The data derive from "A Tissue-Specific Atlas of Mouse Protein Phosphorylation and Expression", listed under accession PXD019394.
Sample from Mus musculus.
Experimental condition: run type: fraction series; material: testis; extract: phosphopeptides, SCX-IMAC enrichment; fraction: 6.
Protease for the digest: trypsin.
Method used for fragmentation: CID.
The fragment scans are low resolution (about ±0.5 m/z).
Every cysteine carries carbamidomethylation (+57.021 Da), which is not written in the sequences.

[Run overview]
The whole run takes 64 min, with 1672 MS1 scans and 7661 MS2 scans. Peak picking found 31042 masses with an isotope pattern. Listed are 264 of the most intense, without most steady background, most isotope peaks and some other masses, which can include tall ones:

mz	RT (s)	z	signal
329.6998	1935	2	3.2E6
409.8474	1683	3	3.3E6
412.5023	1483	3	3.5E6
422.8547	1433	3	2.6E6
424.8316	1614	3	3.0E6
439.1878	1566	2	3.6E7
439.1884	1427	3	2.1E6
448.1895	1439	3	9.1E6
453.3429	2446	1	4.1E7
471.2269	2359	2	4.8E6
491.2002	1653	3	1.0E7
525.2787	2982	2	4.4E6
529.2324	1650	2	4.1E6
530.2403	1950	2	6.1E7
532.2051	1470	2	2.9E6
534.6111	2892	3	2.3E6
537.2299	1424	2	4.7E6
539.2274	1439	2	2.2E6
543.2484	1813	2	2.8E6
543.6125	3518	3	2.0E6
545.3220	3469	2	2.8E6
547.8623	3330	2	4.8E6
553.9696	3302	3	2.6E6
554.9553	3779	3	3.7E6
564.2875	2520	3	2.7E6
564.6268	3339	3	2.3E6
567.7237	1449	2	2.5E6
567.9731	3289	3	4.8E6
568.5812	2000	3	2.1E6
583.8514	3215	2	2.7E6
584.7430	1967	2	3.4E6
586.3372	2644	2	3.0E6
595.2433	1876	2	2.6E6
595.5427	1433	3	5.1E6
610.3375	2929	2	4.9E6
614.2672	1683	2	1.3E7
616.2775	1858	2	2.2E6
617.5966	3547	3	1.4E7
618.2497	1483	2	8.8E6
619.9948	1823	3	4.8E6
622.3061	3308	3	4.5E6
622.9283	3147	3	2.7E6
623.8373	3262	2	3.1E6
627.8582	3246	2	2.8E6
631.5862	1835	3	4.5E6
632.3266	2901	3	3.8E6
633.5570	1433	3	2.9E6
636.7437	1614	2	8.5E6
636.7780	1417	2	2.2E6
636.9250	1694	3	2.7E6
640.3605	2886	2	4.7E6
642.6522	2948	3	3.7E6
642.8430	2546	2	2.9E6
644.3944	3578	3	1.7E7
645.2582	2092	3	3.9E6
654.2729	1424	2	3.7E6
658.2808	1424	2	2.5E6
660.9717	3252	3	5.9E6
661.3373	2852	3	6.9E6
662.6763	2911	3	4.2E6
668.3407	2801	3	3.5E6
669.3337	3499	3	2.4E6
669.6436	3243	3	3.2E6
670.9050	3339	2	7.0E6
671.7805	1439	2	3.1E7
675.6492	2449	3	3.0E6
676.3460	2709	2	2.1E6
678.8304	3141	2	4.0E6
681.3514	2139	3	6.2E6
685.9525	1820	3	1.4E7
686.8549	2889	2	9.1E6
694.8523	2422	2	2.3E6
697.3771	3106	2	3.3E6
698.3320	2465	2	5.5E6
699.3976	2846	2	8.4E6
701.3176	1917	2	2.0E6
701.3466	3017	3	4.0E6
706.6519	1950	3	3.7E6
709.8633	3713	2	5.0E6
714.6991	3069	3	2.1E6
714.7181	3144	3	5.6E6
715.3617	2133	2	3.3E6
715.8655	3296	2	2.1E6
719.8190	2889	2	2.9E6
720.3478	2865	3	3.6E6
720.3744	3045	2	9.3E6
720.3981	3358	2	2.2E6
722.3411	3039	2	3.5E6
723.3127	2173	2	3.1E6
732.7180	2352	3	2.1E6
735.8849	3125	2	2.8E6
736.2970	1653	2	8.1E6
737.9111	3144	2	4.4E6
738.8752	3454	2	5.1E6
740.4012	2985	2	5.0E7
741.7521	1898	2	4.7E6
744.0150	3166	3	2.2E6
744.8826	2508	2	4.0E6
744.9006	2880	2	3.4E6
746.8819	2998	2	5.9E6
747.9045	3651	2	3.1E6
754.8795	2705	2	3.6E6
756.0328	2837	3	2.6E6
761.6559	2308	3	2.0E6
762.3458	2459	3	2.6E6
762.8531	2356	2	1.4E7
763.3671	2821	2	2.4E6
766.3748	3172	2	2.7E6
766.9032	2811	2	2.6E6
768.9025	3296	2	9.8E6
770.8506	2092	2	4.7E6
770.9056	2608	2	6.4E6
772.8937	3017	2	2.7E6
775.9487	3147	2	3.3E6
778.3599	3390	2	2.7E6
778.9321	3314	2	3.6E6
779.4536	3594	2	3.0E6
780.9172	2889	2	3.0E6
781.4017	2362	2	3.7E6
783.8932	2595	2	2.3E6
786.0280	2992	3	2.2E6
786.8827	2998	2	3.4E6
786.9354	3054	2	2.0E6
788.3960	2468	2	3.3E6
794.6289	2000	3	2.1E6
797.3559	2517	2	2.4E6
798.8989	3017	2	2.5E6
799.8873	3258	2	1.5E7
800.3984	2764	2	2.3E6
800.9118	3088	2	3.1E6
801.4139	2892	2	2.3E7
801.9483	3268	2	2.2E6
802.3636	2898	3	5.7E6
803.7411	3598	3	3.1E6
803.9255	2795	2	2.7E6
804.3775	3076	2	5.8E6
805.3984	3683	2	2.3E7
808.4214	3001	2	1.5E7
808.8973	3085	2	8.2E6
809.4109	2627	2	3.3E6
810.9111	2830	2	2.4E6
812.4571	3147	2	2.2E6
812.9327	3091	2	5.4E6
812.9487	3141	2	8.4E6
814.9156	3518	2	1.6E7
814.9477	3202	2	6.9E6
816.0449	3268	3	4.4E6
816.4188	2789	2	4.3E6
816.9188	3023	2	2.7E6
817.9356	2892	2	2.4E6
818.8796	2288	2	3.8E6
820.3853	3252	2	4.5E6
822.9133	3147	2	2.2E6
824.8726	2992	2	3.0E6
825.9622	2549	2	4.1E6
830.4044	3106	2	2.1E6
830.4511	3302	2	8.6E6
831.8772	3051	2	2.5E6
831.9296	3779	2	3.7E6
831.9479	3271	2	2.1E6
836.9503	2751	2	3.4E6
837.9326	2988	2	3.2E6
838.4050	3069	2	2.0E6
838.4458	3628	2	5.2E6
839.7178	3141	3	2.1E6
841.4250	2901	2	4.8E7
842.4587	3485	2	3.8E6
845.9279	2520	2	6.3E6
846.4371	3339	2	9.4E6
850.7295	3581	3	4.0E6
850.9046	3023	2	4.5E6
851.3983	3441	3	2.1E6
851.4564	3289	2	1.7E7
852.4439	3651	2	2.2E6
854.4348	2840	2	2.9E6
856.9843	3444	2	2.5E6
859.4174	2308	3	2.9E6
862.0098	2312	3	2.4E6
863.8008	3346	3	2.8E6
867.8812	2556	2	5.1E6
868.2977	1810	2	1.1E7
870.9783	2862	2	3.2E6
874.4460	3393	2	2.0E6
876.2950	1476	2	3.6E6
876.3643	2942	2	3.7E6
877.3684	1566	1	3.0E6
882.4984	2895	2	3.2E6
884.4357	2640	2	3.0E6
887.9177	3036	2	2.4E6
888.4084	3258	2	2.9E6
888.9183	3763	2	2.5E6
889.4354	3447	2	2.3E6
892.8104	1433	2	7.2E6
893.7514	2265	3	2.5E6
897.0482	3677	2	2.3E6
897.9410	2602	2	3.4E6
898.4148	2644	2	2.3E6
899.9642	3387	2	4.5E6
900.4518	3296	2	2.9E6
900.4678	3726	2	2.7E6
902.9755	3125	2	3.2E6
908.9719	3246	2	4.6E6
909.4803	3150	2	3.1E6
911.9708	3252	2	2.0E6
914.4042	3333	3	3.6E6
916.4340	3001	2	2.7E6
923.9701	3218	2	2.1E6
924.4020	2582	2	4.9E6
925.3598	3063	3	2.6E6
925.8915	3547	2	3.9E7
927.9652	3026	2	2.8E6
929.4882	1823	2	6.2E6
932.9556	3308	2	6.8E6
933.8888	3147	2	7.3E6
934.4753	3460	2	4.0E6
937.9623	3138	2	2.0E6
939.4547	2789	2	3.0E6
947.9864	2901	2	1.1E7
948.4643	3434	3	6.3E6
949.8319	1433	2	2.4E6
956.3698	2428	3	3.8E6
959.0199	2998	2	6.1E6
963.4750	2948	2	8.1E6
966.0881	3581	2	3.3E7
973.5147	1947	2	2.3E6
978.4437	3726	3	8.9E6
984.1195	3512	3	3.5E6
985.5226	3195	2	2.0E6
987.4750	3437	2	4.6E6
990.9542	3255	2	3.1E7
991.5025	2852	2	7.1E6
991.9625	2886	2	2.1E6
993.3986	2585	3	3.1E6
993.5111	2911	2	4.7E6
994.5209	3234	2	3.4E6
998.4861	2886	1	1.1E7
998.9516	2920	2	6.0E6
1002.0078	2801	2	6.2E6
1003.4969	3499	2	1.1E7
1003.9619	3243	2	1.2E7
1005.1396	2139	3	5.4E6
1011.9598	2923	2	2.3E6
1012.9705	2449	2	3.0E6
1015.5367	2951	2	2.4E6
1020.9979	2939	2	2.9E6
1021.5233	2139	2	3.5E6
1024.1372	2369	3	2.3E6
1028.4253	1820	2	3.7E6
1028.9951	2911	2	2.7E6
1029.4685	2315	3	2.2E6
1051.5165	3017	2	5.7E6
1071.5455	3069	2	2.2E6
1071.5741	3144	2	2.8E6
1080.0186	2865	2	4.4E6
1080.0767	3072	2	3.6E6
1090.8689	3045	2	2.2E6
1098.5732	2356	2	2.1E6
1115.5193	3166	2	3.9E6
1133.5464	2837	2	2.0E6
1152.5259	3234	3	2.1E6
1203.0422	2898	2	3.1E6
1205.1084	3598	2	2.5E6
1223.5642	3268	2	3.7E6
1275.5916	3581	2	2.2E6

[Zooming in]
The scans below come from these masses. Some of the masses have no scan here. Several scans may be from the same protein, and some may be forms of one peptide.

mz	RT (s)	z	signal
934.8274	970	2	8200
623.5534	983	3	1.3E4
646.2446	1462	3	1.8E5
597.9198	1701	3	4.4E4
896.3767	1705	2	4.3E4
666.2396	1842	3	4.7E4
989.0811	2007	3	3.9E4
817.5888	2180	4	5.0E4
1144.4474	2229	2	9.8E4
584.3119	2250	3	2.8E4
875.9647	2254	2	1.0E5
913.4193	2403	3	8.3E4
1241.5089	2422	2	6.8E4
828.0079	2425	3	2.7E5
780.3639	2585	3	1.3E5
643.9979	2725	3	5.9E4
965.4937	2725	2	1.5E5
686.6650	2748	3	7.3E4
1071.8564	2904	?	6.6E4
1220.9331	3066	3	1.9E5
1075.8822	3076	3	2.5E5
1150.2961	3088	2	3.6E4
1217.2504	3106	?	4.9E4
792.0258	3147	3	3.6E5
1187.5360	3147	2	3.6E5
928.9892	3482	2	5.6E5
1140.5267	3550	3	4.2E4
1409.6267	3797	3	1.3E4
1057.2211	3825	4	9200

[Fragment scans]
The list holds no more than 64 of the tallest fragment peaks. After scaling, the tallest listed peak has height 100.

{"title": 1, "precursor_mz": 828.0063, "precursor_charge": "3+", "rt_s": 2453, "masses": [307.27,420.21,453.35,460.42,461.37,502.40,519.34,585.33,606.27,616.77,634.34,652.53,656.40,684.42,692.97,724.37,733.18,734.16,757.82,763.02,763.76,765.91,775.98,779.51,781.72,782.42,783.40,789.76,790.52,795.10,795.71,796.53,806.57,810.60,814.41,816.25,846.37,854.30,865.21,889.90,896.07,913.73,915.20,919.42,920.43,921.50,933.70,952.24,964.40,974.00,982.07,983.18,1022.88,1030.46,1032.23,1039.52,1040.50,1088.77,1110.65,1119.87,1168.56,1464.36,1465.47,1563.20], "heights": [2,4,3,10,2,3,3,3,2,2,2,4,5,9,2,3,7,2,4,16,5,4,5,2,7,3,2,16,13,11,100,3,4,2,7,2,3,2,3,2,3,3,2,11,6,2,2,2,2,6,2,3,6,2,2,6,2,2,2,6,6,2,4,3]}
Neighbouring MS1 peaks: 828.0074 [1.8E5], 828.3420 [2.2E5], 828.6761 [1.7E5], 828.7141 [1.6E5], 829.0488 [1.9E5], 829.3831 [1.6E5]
What each peak is: y3 = 420.21; y4 = 519.34; y5 = 606.27; y8 = 919.42; y8^2 = 460.42; y13^2 = 765.91; y15^2 = 913.73; b6 = 656.40; b8 = 952.24; b11^2 = 634.34; b20^2 = 1168.56; y9-H2O = 1030.46; y12-H3PO4^2 = 652.53; b8-H3PO4 = 854.30; b11-H3PO4^2 = 585.33; b13-H3PO4 = 1465.47; b13-H3PO4^2 = 733.18; b15-H3PO4^2 = 846.37; b16-H3PO4^2 = 889.90; b17-H3PO4^2 = 933.70; b18-H3PO4^2 = 983.18; b19-H3PO4^2 = 1039.52; precursor-H3PO4^3 = 795.71; y8 isotope = 920.43
Candidate: LRADSIS(+79.97)EEADS(+79.97)EPESSVLCK
P(correct): 95%
Source protein: Bromodomain and WD repeat-containing protein 1 (Brwd1, Q921C3)

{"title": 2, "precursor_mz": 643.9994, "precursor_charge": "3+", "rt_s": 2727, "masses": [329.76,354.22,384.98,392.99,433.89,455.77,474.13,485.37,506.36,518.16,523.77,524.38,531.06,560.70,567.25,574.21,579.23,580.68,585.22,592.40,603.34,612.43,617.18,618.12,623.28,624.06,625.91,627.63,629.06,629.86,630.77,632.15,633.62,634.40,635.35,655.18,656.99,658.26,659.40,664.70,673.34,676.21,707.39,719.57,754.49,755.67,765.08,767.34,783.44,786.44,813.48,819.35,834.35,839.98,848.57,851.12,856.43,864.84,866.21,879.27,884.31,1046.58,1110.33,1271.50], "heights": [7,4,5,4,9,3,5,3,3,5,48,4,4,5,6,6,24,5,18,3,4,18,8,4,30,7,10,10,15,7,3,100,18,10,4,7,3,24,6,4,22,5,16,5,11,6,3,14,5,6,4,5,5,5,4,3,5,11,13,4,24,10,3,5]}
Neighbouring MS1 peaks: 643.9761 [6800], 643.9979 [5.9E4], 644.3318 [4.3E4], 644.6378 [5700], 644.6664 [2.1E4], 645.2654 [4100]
What each peak is: y5 = 579.23; y6 = 707.39; y9 = 1046.58; y9^2 = 523.77; y10^2 = 574.21; y12^2 = 673.34; b6 = 585.22; b8 = 783.44; b9 = 884.31; b11 = 1110.33; b12^2 = 612.43; b6-H2O = 567.25; b9-H2O^2 = 433.89; y16^2 or b9-H2O = 866.21
Candidate: TPEASVPTTPELQPFTSK
P(correct): 90%
Source protein: Mediator of DNA damage checkpoint protein 1 (Mdc1, Q5PSV9)

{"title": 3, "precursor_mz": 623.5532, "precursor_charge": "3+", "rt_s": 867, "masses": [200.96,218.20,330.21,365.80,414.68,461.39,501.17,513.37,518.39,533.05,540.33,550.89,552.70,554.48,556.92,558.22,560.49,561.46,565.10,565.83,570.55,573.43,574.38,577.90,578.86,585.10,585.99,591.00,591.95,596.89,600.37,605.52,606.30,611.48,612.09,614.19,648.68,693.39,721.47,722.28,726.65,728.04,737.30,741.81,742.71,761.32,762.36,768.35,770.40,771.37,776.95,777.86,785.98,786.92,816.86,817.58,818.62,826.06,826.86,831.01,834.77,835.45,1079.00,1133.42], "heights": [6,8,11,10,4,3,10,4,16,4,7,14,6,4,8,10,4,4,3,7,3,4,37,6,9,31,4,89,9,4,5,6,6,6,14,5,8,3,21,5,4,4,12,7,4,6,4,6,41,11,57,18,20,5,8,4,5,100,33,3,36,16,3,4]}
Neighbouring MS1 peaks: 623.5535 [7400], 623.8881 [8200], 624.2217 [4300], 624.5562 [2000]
What each peak is: y2 = 218.20; y4 = 461.39; y9^2 = 501.17; y11^2 = 648.68; y13^2 = 741.81; y14^2 = 770.40; y15^2 = 834.77; b3 = 330.21; y7-H3PO4^2 = 365.80; y14-H3PO4^2 = 721.47; y15-H3PO4^2 = 785.98; b15^2 or y15-H2O^2 = 826.06; precursor-H3PO4^3 = 591.00
Candidate: AEEGGES(+79.97)EGDAS(+79.97)EKDAK
P(correct): 99%
Source protein: 17S U2 SnRNP complex component HTATSF1 (Htatsf1, Q8BGC0)

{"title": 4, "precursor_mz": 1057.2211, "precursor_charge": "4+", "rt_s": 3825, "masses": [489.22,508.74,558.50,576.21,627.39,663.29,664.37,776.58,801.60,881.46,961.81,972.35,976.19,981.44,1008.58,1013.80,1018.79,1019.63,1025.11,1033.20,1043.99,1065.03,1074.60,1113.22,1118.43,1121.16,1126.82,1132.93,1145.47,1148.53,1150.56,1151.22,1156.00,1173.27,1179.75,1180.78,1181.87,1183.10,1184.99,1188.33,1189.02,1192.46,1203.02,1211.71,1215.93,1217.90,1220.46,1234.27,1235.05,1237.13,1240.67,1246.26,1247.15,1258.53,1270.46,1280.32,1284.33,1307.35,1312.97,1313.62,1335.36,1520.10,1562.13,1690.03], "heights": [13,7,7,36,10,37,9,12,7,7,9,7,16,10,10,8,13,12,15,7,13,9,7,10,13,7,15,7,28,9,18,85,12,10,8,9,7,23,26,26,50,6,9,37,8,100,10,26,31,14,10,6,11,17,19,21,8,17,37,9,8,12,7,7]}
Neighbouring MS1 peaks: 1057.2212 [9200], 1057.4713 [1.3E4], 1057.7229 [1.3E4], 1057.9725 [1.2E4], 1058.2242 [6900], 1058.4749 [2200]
What each peak is: y4 = 489.22; y5 = 576.21; y6 = 663.29; y7 = 776.58; y10 = 1074.60; b8 = 881.46; b27^3 = 976.19; b28^2 = 1520.10; b28^3 = 1013.80; b31^2 = 1690.03; b32^3 = 1151.22; b33^3 = 1189.02; b34^3 = 1217.90; b36^3 = 1270.46; b37^3 = 1312.97; y20^2 or b32-H3PO4^3 = 1118.43; y6 isotope = 664.37
Candidate: AAS(+79.97)EQQADASGGDS(+79.97)PKDESKPPYSYAQLIVQAISSAQDR
P(correct): 20%
Competing matches: AASEQQADASGGDS(+79.97)PKDESKPPYS(+79.97)YAQLIVQAISSAQDR (prob. 10%); AASEQQADASGGDS(+79.97)PKDES(+79.97)KPPYSYAQLIVQAISSAQDR (prob. 10%); AASEQQADAS(+79.97)GGDS(+79.97)PKDESKPPYSYAQLIVQAISSAQDR (prob. 10%)
Source protein: Forkhead box protein K1 (Foxk1, P42128), if the peptide is right

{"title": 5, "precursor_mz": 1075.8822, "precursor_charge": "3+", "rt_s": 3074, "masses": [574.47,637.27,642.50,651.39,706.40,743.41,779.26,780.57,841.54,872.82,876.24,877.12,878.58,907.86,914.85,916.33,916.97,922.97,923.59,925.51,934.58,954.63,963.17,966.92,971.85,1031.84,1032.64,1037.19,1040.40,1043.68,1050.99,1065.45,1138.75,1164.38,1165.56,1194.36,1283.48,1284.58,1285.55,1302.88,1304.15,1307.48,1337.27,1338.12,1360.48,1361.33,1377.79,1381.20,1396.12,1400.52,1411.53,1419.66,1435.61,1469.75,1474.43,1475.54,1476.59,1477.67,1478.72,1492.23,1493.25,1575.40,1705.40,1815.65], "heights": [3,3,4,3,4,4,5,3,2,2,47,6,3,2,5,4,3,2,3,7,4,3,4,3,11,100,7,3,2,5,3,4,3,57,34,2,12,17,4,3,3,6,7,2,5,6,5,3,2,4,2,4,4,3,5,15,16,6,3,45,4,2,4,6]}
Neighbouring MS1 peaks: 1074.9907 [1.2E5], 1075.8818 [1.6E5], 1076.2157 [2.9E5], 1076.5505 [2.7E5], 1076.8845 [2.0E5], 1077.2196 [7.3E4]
What each peak is: y12 = 1283.48; y13 = 1411.53; y16^2 = 876.24; y19^2 = 1031.84; b10 = 1164.38; b12 = 1360.48; b13 = 1475.54; b16^2 = 907.86; b17^2 = 971.85; b27^2 = 1492.23; b17-H3PO4^2 = 922.97; b10 isotope = 1165.56; b12 isotope = 1361.33
Candidate: SSTRT(+79.97)PELIVPVDPELQPSTSTEQPVIPK
P(correct): 40%
Competing matches: SS(+79.97)TRTPELIVPVDPELQPSTSTEQPVIPK (prob. 20%); S(+79.97)STRTPELIVPVDPELQPSTSTEQPVIPK (prob. 15%); SST(+79.97)RTPELIVPVDPELQPSTSTEQPVIPK (prob. 10%)
Source protein: Mediator of DNA damage checkpoint protein 1 (Mdc1, Q5PSV9)

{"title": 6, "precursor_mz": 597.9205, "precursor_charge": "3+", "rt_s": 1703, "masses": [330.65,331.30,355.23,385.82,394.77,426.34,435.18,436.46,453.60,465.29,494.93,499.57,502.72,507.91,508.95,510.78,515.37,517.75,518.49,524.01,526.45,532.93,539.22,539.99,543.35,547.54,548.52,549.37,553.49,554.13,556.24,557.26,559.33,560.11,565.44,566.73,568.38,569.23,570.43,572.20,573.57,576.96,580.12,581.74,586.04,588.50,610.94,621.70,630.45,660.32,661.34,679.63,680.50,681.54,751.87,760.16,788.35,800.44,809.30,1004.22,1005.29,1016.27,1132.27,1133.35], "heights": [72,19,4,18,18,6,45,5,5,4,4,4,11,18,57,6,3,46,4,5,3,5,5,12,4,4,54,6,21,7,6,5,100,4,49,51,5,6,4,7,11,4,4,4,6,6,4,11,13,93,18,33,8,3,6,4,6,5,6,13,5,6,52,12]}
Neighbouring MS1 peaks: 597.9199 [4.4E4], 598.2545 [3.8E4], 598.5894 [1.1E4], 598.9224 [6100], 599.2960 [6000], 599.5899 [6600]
What each peak is: y3 = 435.18; y5 = 660.32; y5^2 = 330.65; y6 = 788.35; y6^2 = 394.77; y8^2 = 507.91; b4 = 524.01; b8 = 1004.22; b8^2 = 502.72; b9 = 1132.27; b9^2 = 566.73; b11^2 = 679.63; b8-H3PO4^2 = 453.60; b9-H3PO4^2 = 517.75; b11-H3PO4^2 = 630.45; precursor-H3PO4^3 = 565.44; y5 isotope = 661.34; b8 isotope = 1005.29; b9 isotope = 1133.35
Candidate: RTS(+79.97)VSS(+79.97)PEQPQPYR
P(correct): 40%
Competing matches: RT(+79.97)SVSS(+79.97)PEQPQPYR (prob. 35%); RTSVS(+79.97)S(+79.97)PEQPQPYR (prob. 15%)
Source protein: DENN domain-containing protein 1A (Dennd1a, Q8K382)

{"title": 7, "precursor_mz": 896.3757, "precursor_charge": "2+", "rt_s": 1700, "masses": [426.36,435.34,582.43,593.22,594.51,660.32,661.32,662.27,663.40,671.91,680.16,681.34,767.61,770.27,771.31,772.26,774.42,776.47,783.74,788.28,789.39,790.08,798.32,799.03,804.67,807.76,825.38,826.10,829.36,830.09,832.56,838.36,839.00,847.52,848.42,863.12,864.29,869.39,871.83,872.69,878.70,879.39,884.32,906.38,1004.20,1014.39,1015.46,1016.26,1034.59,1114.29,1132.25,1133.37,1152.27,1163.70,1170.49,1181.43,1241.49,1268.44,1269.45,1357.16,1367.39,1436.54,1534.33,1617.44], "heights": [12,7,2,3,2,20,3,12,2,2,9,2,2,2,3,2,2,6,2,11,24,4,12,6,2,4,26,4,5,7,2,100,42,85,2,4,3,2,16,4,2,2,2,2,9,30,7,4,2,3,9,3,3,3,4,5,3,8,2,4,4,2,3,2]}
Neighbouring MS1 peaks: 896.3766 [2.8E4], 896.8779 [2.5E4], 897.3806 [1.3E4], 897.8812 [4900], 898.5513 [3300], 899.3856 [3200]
What each peak is: y5 = 660.32; y6 = 788.28; y8 = 1014.39; y9 = 1181.43; y10 = 1268.44; y12^2 = 767.61; b8 = 1004.20; b9 = 1132.25; y6-H2O = 770.27; y6-NH3 = 771.31; y10-H3PO4 = 1170.49; y11-H3PO4 = 1269.45; b5-H2O = 593.22; b6-H3PO4 = 680.16; b8-H3PO4 = 906.38; b9-H2O = 1114.29; precursor-H3PO4^2 = 847.52; y5 isotope = 661.32; b6-H3PO4 isotope = 681.34; y8 isotope = 1015.46; b9 isotope = 1133.37
Candidate: RTS(+79.97)VSS(+79.97)PEQPQPYR
P(correct): 80%
Competing matches: RT(+79.97)SVSS(+79.97)PEQPQPYR (prob. 10%)
Source protein: DENN domain-containing protein 1A (Dennd1a, Q8K382)

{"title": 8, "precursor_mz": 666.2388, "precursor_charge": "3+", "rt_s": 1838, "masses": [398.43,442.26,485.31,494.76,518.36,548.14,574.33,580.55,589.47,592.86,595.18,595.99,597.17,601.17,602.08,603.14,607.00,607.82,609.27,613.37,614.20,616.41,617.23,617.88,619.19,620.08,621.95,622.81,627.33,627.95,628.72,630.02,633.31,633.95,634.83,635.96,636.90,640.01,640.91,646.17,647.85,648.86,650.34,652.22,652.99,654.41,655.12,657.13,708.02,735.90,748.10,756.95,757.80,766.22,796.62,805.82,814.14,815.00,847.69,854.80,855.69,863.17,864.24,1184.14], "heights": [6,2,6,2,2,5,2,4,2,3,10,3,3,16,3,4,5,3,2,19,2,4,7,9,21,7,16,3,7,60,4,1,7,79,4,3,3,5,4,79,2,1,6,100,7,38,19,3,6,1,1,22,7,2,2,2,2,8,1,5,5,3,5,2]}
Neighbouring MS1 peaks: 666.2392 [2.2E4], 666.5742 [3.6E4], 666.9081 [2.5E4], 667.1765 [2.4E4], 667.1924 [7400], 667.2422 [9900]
What each peak is: -
Candidate: unknown

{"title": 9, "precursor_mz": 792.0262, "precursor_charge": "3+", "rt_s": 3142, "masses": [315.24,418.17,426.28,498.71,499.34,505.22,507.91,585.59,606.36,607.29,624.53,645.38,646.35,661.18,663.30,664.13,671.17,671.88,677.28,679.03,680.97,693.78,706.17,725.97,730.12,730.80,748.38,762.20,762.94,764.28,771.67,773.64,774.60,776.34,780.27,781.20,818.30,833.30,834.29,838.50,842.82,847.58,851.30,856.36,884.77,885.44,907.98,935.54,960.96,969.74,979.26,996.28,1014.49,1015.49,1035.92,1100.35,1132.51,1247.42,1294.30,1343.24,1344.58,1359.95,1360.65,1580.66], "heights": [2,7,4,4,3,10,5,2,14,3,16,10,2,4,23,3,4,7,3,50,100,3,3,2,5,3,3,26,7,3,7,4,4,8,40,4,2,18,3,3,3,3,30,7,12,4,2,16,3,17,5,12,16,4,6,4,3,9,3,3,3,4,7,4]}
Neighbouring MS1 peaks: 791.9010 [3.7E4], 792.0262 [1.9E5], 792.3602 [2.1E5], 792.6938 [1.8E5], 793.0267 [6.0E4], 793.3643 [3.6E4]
What each peak is: y3 = 418.17; y4 = 505.22; y5 = 606.36; y6 = 663.30; y8 = 851.30; y8^2 = 426.28; y9 = 1014.49; y9^2 = 507.91; b10 = 1247.42; b10^2 = 624.53; b11 = 1360.65; b11^2 = 680.97; b12^2 = 762.20; b13 = 1580.66; b14^2 = 856.36; b15^2 = 884.77; b16^2 = 935.54; b18^2 = 1035.92; y6-H2O = 645.38; y7-H2O = 776.34; y8-H2O = 833.30; b11-H2O^2 = 671.88; b17-H2O^2 = 969.74; y5 isotope = 607.29; y6 isotope = 664.13; y9 isotope = 1015.49
Candidate: LPCVFICENNLYGMGTSNER
P(correct): 90%
Source protein: Pyruvate dehydrogenase E1 component subunit alpha, testis-specific form, mitochondrial (Pdha2, P35487)

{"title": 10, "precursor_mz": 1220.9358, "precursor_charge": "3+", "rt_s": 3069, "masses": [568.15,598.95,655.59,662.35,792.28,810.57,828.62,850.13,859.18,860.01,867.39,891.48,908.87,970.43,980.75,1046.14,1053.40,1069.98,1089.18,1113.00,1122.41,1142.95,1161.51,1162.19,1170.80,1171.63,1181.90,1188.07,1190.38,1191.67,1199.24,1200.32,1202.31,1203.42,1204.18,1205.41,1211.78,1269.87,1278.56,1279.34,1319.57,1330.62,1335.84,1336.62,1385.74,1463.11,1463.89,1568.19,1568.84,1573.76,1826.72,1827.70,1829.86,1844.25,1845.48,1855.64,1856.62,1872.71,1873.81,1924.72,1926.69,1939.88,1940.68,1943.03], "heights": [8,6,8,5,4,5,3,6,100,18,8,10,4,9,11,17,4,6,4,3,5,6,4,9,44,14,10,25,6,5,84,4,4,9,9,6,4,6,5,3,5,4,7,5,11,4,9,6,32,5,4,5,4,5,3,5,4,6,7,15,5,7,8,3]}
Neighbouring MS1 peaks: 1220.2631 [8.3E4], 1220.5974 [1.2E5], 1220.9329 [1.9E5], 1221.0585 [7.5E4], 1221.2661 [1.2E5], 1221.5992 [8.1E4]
What each peak is: y10^2 = 598.95; y11^2 = 655.59; y15^2 = 810.57; y16^2 = 859.18; y19^2 = 980.75; y22^2 = 1122.41; y23^2 = 1170.80; y26^2 = 1335.84; y31^3 = 1046.14; b13 = 1319.57; b9-H3PO4 = 792.28; b10-H3PO4 = 891.48; b20-H2O = 1924.72; precursor-H3PO4^3 = 1188.07
Candidate: S(+79.97)LDGAPIGVVDQSPPGEGSVPGPGVISYTTIQDGRR picked at isotope +2
P(correct): 70%
Competing matches: S(+79.97)LDGAPIGVVDQSPPGEGSVPGPGVISYTTIQ(+0.98)DGRR picked at isotope +1 (prob. 15%)
Source protein: Band 4.1-like protein 2 (Epb41l2, O70318)

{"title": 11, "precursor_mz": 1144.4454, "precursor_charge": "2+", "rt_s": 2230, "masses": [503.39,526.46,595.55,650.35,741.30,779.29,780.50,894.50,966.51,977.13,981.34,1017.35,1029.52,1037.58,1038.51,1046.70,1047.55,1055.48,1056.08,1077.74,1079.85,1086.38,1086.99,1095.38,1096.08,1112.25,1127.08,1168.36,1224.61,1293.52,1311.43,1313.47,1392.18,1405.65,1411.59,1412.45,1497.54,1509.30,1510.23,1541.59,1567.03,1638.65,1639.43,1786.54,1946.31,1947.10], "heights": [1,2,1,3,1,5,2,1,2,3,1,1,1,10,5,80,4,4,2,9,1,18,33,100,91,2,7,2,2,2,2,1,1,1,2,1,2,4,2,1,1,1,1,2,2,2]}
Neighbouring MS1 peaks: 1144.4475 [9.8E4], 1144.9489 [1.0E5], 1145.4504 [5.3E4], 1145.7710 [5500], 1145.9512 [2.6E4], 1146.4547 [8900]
What each peak is: y5 = 650.35; y6 = 779.29; y8 = 981.34; y12 = 1311.43; b8 = 977.13; b14 = 1509.30; b14-H3PO4 = 1411.59; precursor-H3PO4^2 = 1095.38; b14-H3PO4 isotope = 1412.45; b14 isotope = 1510.23
Candidate: SRVNS(+79.97)S(+79.97)GESGGESDEFLQSR
P(correct): 40%
Competing matches: S(+79.97)RVNSS(+79.97)GESGGESDEFLQSR (prob. 35%); S(+79.97)RVNS(+79.97)SGESGGESDEFLQSR (prob. 15%)
Source protein: Eukaryotic translation initiation factor 5B (Eif5b, Q05D44)

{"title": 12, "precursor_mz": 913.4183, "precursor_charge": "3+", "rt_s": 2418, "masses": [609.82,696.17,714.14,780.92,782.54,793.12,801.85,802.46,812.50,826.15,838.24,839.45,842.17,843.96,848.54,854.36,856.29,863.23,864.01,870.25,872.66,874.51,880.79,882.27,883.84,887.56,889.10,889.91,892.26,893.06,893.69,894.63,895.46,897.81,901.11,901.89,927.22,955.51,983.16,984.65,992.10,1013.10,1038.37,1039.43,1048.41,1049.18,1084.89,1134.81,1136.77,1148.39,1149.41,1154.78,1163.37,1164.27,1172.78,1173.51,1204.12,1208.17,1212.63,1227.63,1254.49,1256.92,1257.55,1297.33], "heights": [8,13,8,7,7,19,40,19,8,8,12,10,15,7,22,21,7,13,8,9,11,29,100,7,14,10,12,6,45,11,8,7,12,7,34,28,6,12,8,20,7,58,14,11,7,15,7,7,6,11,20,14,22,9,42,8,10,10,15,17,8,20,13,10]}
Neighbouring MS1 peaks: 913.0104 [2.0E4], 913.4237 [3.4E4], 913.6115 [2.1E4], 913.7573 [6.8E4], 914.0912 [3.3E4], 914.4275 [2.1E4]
What each peak is: y11^2 = 609.82; y15^2 = 801.85; y16^2 = 892.26; y18^2 = 984.65; y19^2 = 1013.10; y20^2 = 1048.41; y24^2 = 1227.63; b12 = 955.51; y22^2 or b24^2 = 1148.39; precursor-H3PO4^3 = 880.79
Candidate: AAAASAAEAGIAT(+79.97)PGTEGERDSDDALLK
P(correct): 70%
Competing matches: AAAASAAEAGIATPGTEGERDS(+79.97)DDALLK (prob. 10%); AAAASAAEAGIATPGT(+79.97)EGERDSDDALLK (prob. 5%)
Source protein: a variant or close relative of 26S proteasome non-ATPase regulatory subunit 4 (Psmd4, O35226)

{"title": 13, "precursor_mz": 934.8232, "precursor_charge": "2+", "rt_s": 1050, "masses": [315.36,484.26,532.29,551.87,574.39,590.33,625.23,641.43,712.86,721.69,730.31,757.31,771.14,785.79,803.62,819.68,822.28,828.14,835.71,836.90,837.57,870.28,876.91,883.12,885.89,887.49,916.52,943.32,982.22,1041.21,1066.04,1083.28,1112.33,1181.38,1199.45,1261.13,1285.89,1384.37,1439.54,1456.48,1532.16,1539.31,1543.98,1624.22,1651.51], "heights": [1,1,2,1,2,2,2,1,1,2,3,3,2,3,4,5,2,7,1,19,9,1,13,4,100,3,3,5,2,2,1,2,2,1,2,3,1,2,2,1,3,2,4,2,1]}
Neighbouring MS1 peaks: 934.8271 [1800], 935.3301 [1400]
What each peak is: y5 = 590.33; y6 = 757.31; b10 = 1041.21; y7-H3PO4 = 730.31; y9-H2O = 982.22; y13-H3PO4 = 1384.37; y15-H3PO4^2 = 785.79; b8-H3PO4 = 771.14; b12-H3PO4 = 1181.38; b12-H2O = 1261.13; precursor-H3PO4^2 = 885.89
Candidate: AEEGGES(+79.97)EGDAS(+79.97)EKDAK
P(correct): 99%
Source protein: 17S U2 SnRNP complex component HTATSF1 (Htatsf1, Q8BGC0)

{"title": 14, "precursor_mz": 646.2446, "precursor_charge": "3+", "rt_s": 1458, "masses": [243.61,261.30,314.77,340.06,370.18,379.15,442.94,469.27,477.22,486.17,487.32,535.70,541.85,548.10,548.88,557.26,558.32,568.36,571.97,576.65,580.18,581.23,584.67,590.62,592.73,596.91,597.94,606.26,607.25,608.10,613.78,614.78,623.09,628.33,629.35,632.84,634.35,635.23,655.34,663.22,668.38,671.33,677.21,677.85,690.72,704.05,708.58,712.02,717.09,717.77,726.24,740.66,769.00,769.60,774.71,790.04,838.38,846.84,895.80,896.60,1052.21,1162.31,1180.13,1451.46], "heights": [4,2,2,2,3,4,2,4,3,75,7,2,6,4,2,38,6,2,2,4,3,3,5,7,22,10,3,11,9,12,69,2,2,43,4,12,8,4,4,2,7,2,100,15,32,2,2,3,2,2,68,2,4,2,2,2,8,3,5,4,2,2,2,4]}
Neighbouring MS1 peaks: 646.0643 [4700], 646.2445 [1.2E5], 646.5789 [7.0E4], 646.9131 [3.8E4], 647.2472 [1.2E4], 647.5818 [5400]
What each peak is: y4 = 486.17; y4^2 = 243.61; y5 = 557.26; y6 = 628.33; y6^2 = 314.77; y7^2 = 379.15; y11^2 = 634.35; b11^2 = 655.34; b12^2 = 690.72; b13 = 1451.46; b13^2 = 726.24; b16^2 = 895.80; y10-H3PO4^2 = 535.70; b4-H3PO4 = 370.18; b7-H3PO4 = 671.33; b9-H3PO4^2 = 477.22; b10-H3PO4^2 = 541.85; b11-H3PO4^2 = 606.26; b13-H3PO4^2 = 677.21; b16-H3PO4^2 = 846.84; b8-H3PO4 or b15^2 = 838.38; precursor-H3PO4^3 = 613.78; y4 isotope = 487.32; y5 isotope = 558.32; y6 isotope = 629.35
Candidate: S(+79.97)KGDSDVS(+79.97)DEEAAPQNK
P(correct): 60%
Competing matches: SKGDS(+79.97)DVS(+79.97)DEEAAPQNK (prob. 40%)
Source protein: Zinc finger CCCH domain-containing protein 13 (Zc3h13, E9Q784)

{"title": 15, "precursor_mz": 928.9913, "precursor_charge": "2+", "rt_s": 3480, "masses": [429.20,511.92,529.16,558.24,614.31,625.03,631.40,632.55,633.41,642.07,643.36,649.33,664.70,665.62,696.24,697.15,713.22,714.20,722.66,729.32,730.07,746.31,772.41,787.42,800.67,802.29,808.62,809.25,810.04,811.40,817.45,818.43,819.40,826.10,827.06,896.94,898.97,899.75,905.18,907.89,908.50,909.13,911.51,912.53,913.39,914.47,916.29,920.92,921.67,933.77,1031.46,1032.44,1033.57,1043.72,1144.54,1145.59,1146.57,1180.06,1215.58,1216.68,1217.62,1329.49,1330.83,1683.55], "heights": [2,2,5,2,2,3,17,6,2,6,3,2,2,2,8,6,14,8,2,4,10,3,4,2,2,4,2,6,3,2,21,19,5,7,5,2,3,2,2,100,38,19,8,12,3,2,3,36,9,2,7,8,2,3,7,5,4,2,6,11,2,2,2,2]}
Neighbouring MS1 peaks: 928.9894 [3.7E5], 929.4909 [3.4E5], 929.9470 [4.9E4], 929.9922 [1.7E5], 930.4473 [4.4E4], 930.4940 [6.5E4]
What each peak is: y5 = 631.40; y6 = 746.31; y7 = 817.45; y9 = 1031.46; y10 = 1144.54; y11 = 1215.58; b5 = 529.16; b6 = 642.07; b7 = 713.22; precursor-NH3^2 = 920.92; y5 isotope = 632.55; b7 isotope = 714.20; y10 isotope = 1145.59
Candidate: (+43.01)-GLADELALVDADTNKLR
P(correct): 80%
Source protein: L-lactate dehydrogenase C chain (Ldhc, P00342), if the peptide is right

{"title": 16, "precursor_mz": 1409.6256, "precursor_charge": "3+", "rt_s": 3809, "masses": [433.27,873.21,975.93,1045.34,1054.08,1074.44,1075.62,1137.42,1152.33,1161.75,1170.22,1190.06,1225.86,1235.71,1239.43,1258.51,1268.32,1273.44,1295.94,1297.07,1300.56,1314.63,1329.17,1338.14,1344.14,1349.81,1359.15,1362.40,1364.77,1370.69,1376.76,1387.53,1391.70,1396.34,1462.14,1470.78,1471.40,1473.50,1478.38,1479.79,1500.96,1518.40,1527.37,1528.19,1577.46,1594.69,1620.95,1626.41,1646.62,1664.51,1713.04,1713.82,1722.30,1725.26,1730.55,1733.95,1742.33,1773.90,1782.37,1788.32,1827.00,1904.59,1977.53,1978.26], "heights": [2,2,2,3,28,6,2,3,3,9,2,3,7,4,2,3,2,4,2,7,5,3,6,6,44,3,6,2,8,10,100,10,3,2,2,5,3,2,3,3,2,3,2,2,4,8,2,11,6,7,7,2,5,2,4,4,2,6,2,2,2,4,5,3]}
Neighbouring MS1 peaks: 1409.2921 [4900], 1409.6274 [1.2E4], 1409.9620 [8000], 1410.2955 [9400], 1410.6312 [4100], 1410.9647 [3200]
What each peak is: y10 = 1074.44; y19^2 = 1054.08; y21^2 = 1161.75; y25^2 = 1396.34; y26^2 = 1479.79; b13 = 1268.32; b18 = 1904.59; b30^2 = 1626.41; b33^2 = 1782.37; y25-H2O^2 = 1387.53; y31-H3PO4^2 = 1664.51; b23-H3PO4^2 = 1190.06; b30-H3PO4^2 = 1577.46; b38-H3PO4^2 = 1977.53; precursor-H3PO4^3 = 1376.76; y10 isotope = 1075.62
Candidate: AASEQQADAS(+79.97)GGDS(+79.97)PKDESKPPYSYAQLIVQAISSAQDR picked at isotope +1
P(correct): 40%
Competing matches: AAS(+79.97)EQQADASGGDS(+79.97)PKDESKPPYSYAQLIVQAISSAQDR picked at isotope +1 (prob. 40%)
Source protein: Forkhead box protein K1 (Foxk1, P42128), if the peptide is right

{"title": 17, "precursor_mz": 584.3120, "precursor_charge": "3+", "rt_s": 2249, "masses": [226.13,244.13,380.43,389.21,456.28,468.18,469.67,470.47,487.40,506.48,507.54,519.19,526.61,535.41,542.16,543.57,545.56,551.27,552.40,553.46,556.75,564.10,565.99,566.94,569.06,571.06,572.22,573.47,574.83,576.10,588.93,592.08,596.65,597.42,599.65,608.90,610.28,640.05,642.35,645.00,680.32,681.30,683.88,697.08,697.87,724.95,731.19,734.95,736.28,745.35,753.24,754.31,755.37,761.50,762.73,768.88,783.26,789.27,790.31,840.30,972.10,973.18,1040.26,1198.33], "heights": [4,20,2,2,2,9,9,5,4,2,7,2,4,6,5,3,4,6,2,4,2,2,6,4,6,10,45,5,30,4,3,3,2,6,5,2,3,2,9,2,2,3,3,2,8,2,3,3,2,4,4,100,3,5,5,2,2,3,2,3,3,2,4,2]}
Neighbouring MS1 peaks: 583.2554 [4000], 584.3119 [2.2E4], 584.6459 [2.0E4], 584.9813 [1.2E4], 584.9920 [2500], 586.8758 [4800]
What each peak is: y2 = 244.13; y4 = 456.28; y5 = 553.46; y6 = 681.30; y12^2 = 642.35; b4 = 468.18; b7 = 753.24; b8 = 840.30; b14^2 = 754.31; y2-H2O = 226.13
Candidate: PELQPSTSTEQPVIPK
P(correct): 99%
Source protein: Mediator of DNA damage checkpoint protein 1 (Mdc1, Q5PSV9)

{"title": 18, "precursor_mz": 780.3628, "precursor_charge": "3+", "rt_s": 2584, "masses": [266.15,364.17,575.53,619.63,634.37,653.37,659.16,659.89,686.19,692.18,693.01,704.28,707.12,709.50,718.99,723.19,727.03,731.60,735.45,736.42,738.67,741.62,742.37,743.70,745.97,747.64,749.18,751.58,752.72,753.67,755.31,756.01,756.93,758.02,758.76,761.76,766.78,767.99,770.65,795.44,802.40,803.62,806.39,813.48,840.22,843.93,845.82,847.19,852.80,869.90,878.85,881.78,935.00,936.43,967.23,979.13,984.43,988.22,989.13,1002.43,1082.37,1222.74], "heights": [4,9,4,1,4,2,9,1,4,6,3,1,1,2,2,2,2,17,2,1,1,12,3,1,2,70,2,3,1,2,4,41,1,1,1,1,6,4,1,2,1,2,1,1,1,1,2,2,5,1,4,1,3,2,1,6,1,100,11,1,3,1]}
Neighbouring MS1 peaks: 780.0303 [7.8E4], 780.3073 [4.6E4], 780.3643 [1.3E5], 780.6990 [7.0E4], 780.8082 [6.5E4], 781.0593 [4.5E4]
What each peak is: y6 = 634.37; y10 = 1082.37; y16^2 = 847.19; y19^2 = 988.22; y19^3 = 659.16; b3 = 364.17; b14^2 = 766.78; y19-H2O^2 = 979.13; b3-H3PO4 = 266.15; b13-H3PO4^2 = 653.37; precursor-H3PO4^3 = 747.64
Candidate: S(+79.97)PVPGQSGLHSEFEATPGYIGK picked at isotope +1
P(correct): 90%
Source protein: Isoform 2 of Telomere repeats-binding bouquet formation protein 1 (Terb1, Q8C0V1-2)

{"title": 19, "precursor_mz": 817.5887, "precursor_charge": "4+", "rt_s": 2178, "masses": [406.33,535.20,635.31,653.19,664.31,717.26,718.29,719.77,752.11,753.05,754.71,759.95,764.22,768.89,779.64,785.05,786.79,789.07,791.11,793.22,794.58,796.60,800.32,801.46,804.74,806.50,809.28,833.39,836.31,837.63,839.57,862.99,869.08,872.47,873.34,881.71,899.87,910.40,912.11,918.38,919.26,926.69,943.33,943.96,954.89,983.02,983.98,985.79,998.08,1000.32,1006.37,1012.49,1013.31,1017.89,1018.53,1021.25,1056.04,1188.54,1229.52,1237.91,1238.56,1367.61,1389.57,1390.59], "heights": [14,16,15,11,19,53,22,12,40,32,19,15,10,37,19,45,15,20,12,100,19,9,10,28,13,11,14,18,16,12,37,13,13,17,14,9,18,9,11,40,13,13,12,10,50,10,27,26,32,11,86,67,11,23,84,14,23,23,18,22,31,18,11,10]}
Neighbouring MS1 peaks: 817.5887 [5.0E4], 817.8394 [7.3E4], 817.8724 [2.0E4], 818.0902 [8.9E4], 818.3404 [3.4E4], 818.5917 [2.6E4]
What each peak is: y4 = 406.33; y5 = 535.20; y6 = 664.31; y19^2 = 1006.37; b21^2 = 1188.54; b22^2 = 1237.91; b6-H3PO4 = 635.31; b8-H2O = 943.33; b14-H2O^2 = 806.50
Candidate: S(+79.97)QPQVLVEQS(+79.97)QSASGRDSDTDVEEESSGR
P(correct): 20%
Competing matches: SQPQVLVEQS(+79.97)QS(+79.97)ASGRDSDTDVEEESSGR (prob. 10%); S(+79.97)QPQVLVEQSQS(+79.97)ASGRDSDTDVEEESSGR (prob. 10%); SQPQVLVEQSQSASGRDS(+79.97)DT(+79.97)DVEEESSGR (prob. 5%)
Source protein: Mediator of DNA damage checkpoint protein 1 (Mdc1, Q5PSV9), if the peptide is right

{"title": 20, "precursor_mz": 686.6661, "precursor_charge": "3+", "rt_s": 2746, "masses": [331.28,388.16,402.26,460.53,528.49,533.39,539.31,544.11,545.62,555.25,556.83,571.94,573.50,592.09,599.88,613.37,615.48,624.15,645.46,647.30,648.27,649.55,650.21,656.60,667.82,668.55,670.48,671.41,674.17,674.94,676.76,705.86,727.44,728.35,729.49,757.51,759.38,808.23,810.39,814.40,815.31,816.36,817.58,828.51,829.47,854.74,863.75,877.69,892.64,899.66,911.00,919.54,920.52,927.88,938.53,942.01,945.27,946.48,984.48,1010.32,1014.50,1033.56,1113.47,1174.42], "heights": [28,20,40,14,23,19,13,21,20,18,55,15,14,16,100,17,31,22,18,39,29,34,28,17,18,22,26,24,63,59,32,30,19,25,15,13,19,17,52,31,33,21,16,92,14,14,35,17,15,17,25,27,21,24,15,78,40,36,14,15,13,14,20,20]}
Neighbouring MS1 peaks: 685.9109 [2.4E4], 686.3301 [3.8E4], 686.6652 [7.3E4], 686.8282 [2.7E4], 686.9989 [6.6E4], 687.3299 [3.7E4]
What each peak is: y3 = 331.28; y4 = 402.26; y5 = 533.39; y6 = 647.30; y7 = 810.39; y8 = 938.53; y10^2 = 556.83; y14^2 = 757.51; b7 = 759.38; b13^2 = 705.86; b15^2 = 828.51; b16^2 = 863.75; b17^2 = 892.64; b18^2 = 942.01; b10-H2O = 1014.50; b12-H2O^2 = 615.48
Candidate: LEGMLSQSVSSQYNMAGVR picked at isotope +1
P(correct): 90%

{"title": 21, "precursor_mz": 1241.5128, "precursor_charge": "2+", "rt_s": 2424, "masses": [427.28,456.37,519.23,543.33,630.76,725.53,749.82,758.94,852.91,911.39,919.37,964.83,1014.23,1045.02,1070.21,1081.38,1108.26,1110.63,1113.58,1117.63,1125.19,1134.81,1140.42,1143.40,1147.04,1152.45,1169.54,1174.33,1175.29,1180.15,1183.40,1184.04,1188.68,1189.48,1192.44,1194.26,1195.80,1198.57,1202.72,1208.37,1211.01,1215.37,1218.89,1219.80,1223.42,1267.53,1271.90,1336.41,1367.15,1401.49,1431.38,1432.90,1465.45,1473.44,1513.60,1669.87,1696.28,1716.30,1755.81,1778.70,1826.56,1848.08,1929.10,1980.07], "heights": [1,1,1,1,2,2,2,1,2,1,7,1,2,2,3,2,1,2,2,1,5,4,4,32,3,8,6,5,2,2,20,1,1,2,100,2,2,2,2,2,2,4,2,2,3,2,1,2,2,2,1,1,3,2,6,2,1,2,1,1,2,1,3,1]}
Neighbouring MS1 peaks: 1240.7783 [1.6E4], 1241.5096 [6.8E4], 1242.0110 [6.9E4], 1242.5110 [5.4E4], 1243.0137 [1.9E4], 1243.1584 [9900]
What each peak is: y8 = 919.37; y10 = 1215.37; b10 = 1152.45; b11 = 1267.53; y13-NH3 = 1513.60; b11-H3PO4 = 1169.54; b12-H3PO4 = 1336.41; b13-H3PO4 = 1465.45; b16-H3PO4 = 1778.70; precursor-H3PO4^2 = 1192.44
Candidate: LRADSIS(+79.97)EEADS(+79.97)EPESSVLCK
P(correct): 85%
Competing matches: LRADS(+79.97)ISEEADS(+79.97)EPESSVLCK (prob. 10%)
Source protein: Bromodomain and WD repeat-containing protein 1 (Brwd1, Q921C3)

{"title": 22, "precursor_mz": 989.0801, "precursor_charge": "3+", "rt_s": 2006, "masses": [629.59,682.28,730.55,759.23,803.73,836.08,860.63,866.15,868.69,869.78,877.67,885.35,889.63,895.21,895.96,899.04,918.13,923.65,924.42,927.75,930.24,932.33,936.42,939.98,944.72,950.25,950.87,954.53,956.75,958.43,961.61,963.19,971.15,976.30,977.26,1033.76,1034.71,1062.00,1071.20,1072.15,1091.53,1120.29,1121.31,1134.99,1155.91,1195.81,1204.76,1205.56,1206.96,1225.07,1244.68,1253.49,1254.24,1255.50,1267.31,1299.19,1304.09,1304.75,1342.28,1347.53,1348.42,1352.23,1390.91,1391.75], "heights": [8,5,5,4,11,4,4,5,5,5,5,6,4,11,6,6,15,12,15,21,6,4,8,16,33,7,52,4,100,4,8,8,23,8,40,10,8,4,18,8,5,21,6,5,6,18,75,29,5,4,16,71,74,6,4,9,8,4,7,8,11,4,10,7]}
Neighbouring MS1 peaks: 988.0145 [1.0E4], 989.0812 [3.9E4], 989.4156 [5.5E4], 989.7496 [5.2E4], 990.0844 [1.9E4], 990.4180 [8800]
What each peak is: -
Candidate: no confident match

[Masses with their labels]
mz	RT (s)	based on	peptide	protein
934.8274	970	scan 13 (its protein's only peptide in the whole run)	AEEGGES(+79.97)EGDAS(+79.97)EKDAK	Htatsf1 (rests on one peptide)
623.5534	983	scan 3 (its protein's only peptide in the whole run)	AEEGGES(+79.97)EGDAS(+79.97)EKDAK	Htatsf1 (rests on one peptide)
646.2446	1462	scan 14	S(+79.97)KGDSDVS(+79.97)DEEAAPQNK (site uncertain)	Zc3h13
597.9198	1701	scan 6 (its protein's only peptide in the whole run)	RTS(+79.97)VSS(+79.97)PEQPQPYR (site uncertain)	Dennd1a (rests on one peptide)
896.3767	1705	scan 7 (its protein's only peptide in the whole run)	RTS(+79.97)VSS(+79.97)PEQPQPYR (site uncertain)	Dennd1a (rests on one peptide)
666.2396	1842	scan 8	unassigned	-
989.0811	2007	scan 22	unassigned	-
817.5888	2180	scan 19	S(+79.97)QPQVLVEQS(+79.97)QSASGRDSDTDVEEESSGR (only a guess)	Mdc1, if the peptide is right
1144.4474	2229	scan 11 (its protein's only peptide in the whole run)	SRVNS(+79.97)S(+79.97)GESGGESDEFLQSR (site uncertain)	Eif5b (rests on one peptide)
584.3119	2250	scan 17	PELQPSTSTEQPVIPK	Mdc1
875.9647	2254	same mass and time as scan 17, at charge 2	PELQPSTSTEQPVIPK	Mdc1
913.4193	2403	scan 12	AAAASAAEAGIAT(+79.97)PGTEGERDSDDALLK (site uncertain)	a variant or close relative of Psmd4
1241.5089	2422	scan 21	LRADSIS(+79.97)EEADS(+79.97)EPESSVLCK (site uncertain)	Brwd1
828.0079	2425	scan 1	LRADSIS(+79.97)EEADS(+79.97)EPESSVLCK	Brwd1
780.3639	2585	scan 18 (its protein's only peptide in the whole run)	S(+79.97)PVPGQSGLHSEFEATPGYIGK picked at isotope +1	Terb1 (rests on one peptide)
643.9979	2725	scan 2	TPEASVPTTPELQPFTSK	Mdc1
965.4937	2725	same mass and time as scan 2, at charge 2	TPEASVPTTPELQPFTSK	Mdc1
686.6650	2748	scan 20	LEGMLSQSVSSQYNMAGVR picked at isotope +1	-
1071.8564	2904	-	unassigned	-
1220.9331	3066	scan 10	S(+79.97)LDGAPIGVVDQSPPGEGSVPGPGVISYTTIQDGRR picked at isotope +2 (uncertain)	Epb41l2
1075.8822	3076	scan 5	SSTRT(+79.97)PELIVPVDPELQPSTSTEQPVIPK (site uncertain)	Mdc1
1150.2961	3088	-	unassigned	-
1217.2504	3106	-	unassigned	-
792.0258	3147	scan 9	LPCVFICENNLYGMGTSNER	Pdha2
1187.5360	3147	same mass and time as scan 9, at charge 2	LPCVFICENNLYGMGTSNER	Pdha2
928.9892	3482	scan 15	(+43.01)-GLADELALVDADTNKLR (uncertain)	Ldhc, if the peptide is right
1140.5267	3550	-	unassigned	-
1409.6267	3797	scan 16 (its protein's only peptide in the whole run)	AASEQQADAS(+79.97)GGDS(+79.97)PKDESKPPYSYAQLIVQAISSAQDR picked at isotope +1 (only a guess)	Foxk1, if the peptide is right (rests on one peptide)
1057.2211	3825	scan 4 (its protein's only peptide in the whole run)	AAS(+79.97)EQQADASGGDS(+79.97)PKDESKPPYSYAQLIVQAISSAQDR (only a guess)	Foxk1, if the peptide is right (rests on one peptide)

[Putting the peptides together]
- Scans 2, 5 and 17: 3 peptides of Mediator of DNA damage checkpoint protein 1 (Mdc1, Q5PSV9). These scans cover residues 1052-1080 and 1290-1307 of its 1707 residues. Scan 19 may belong here too.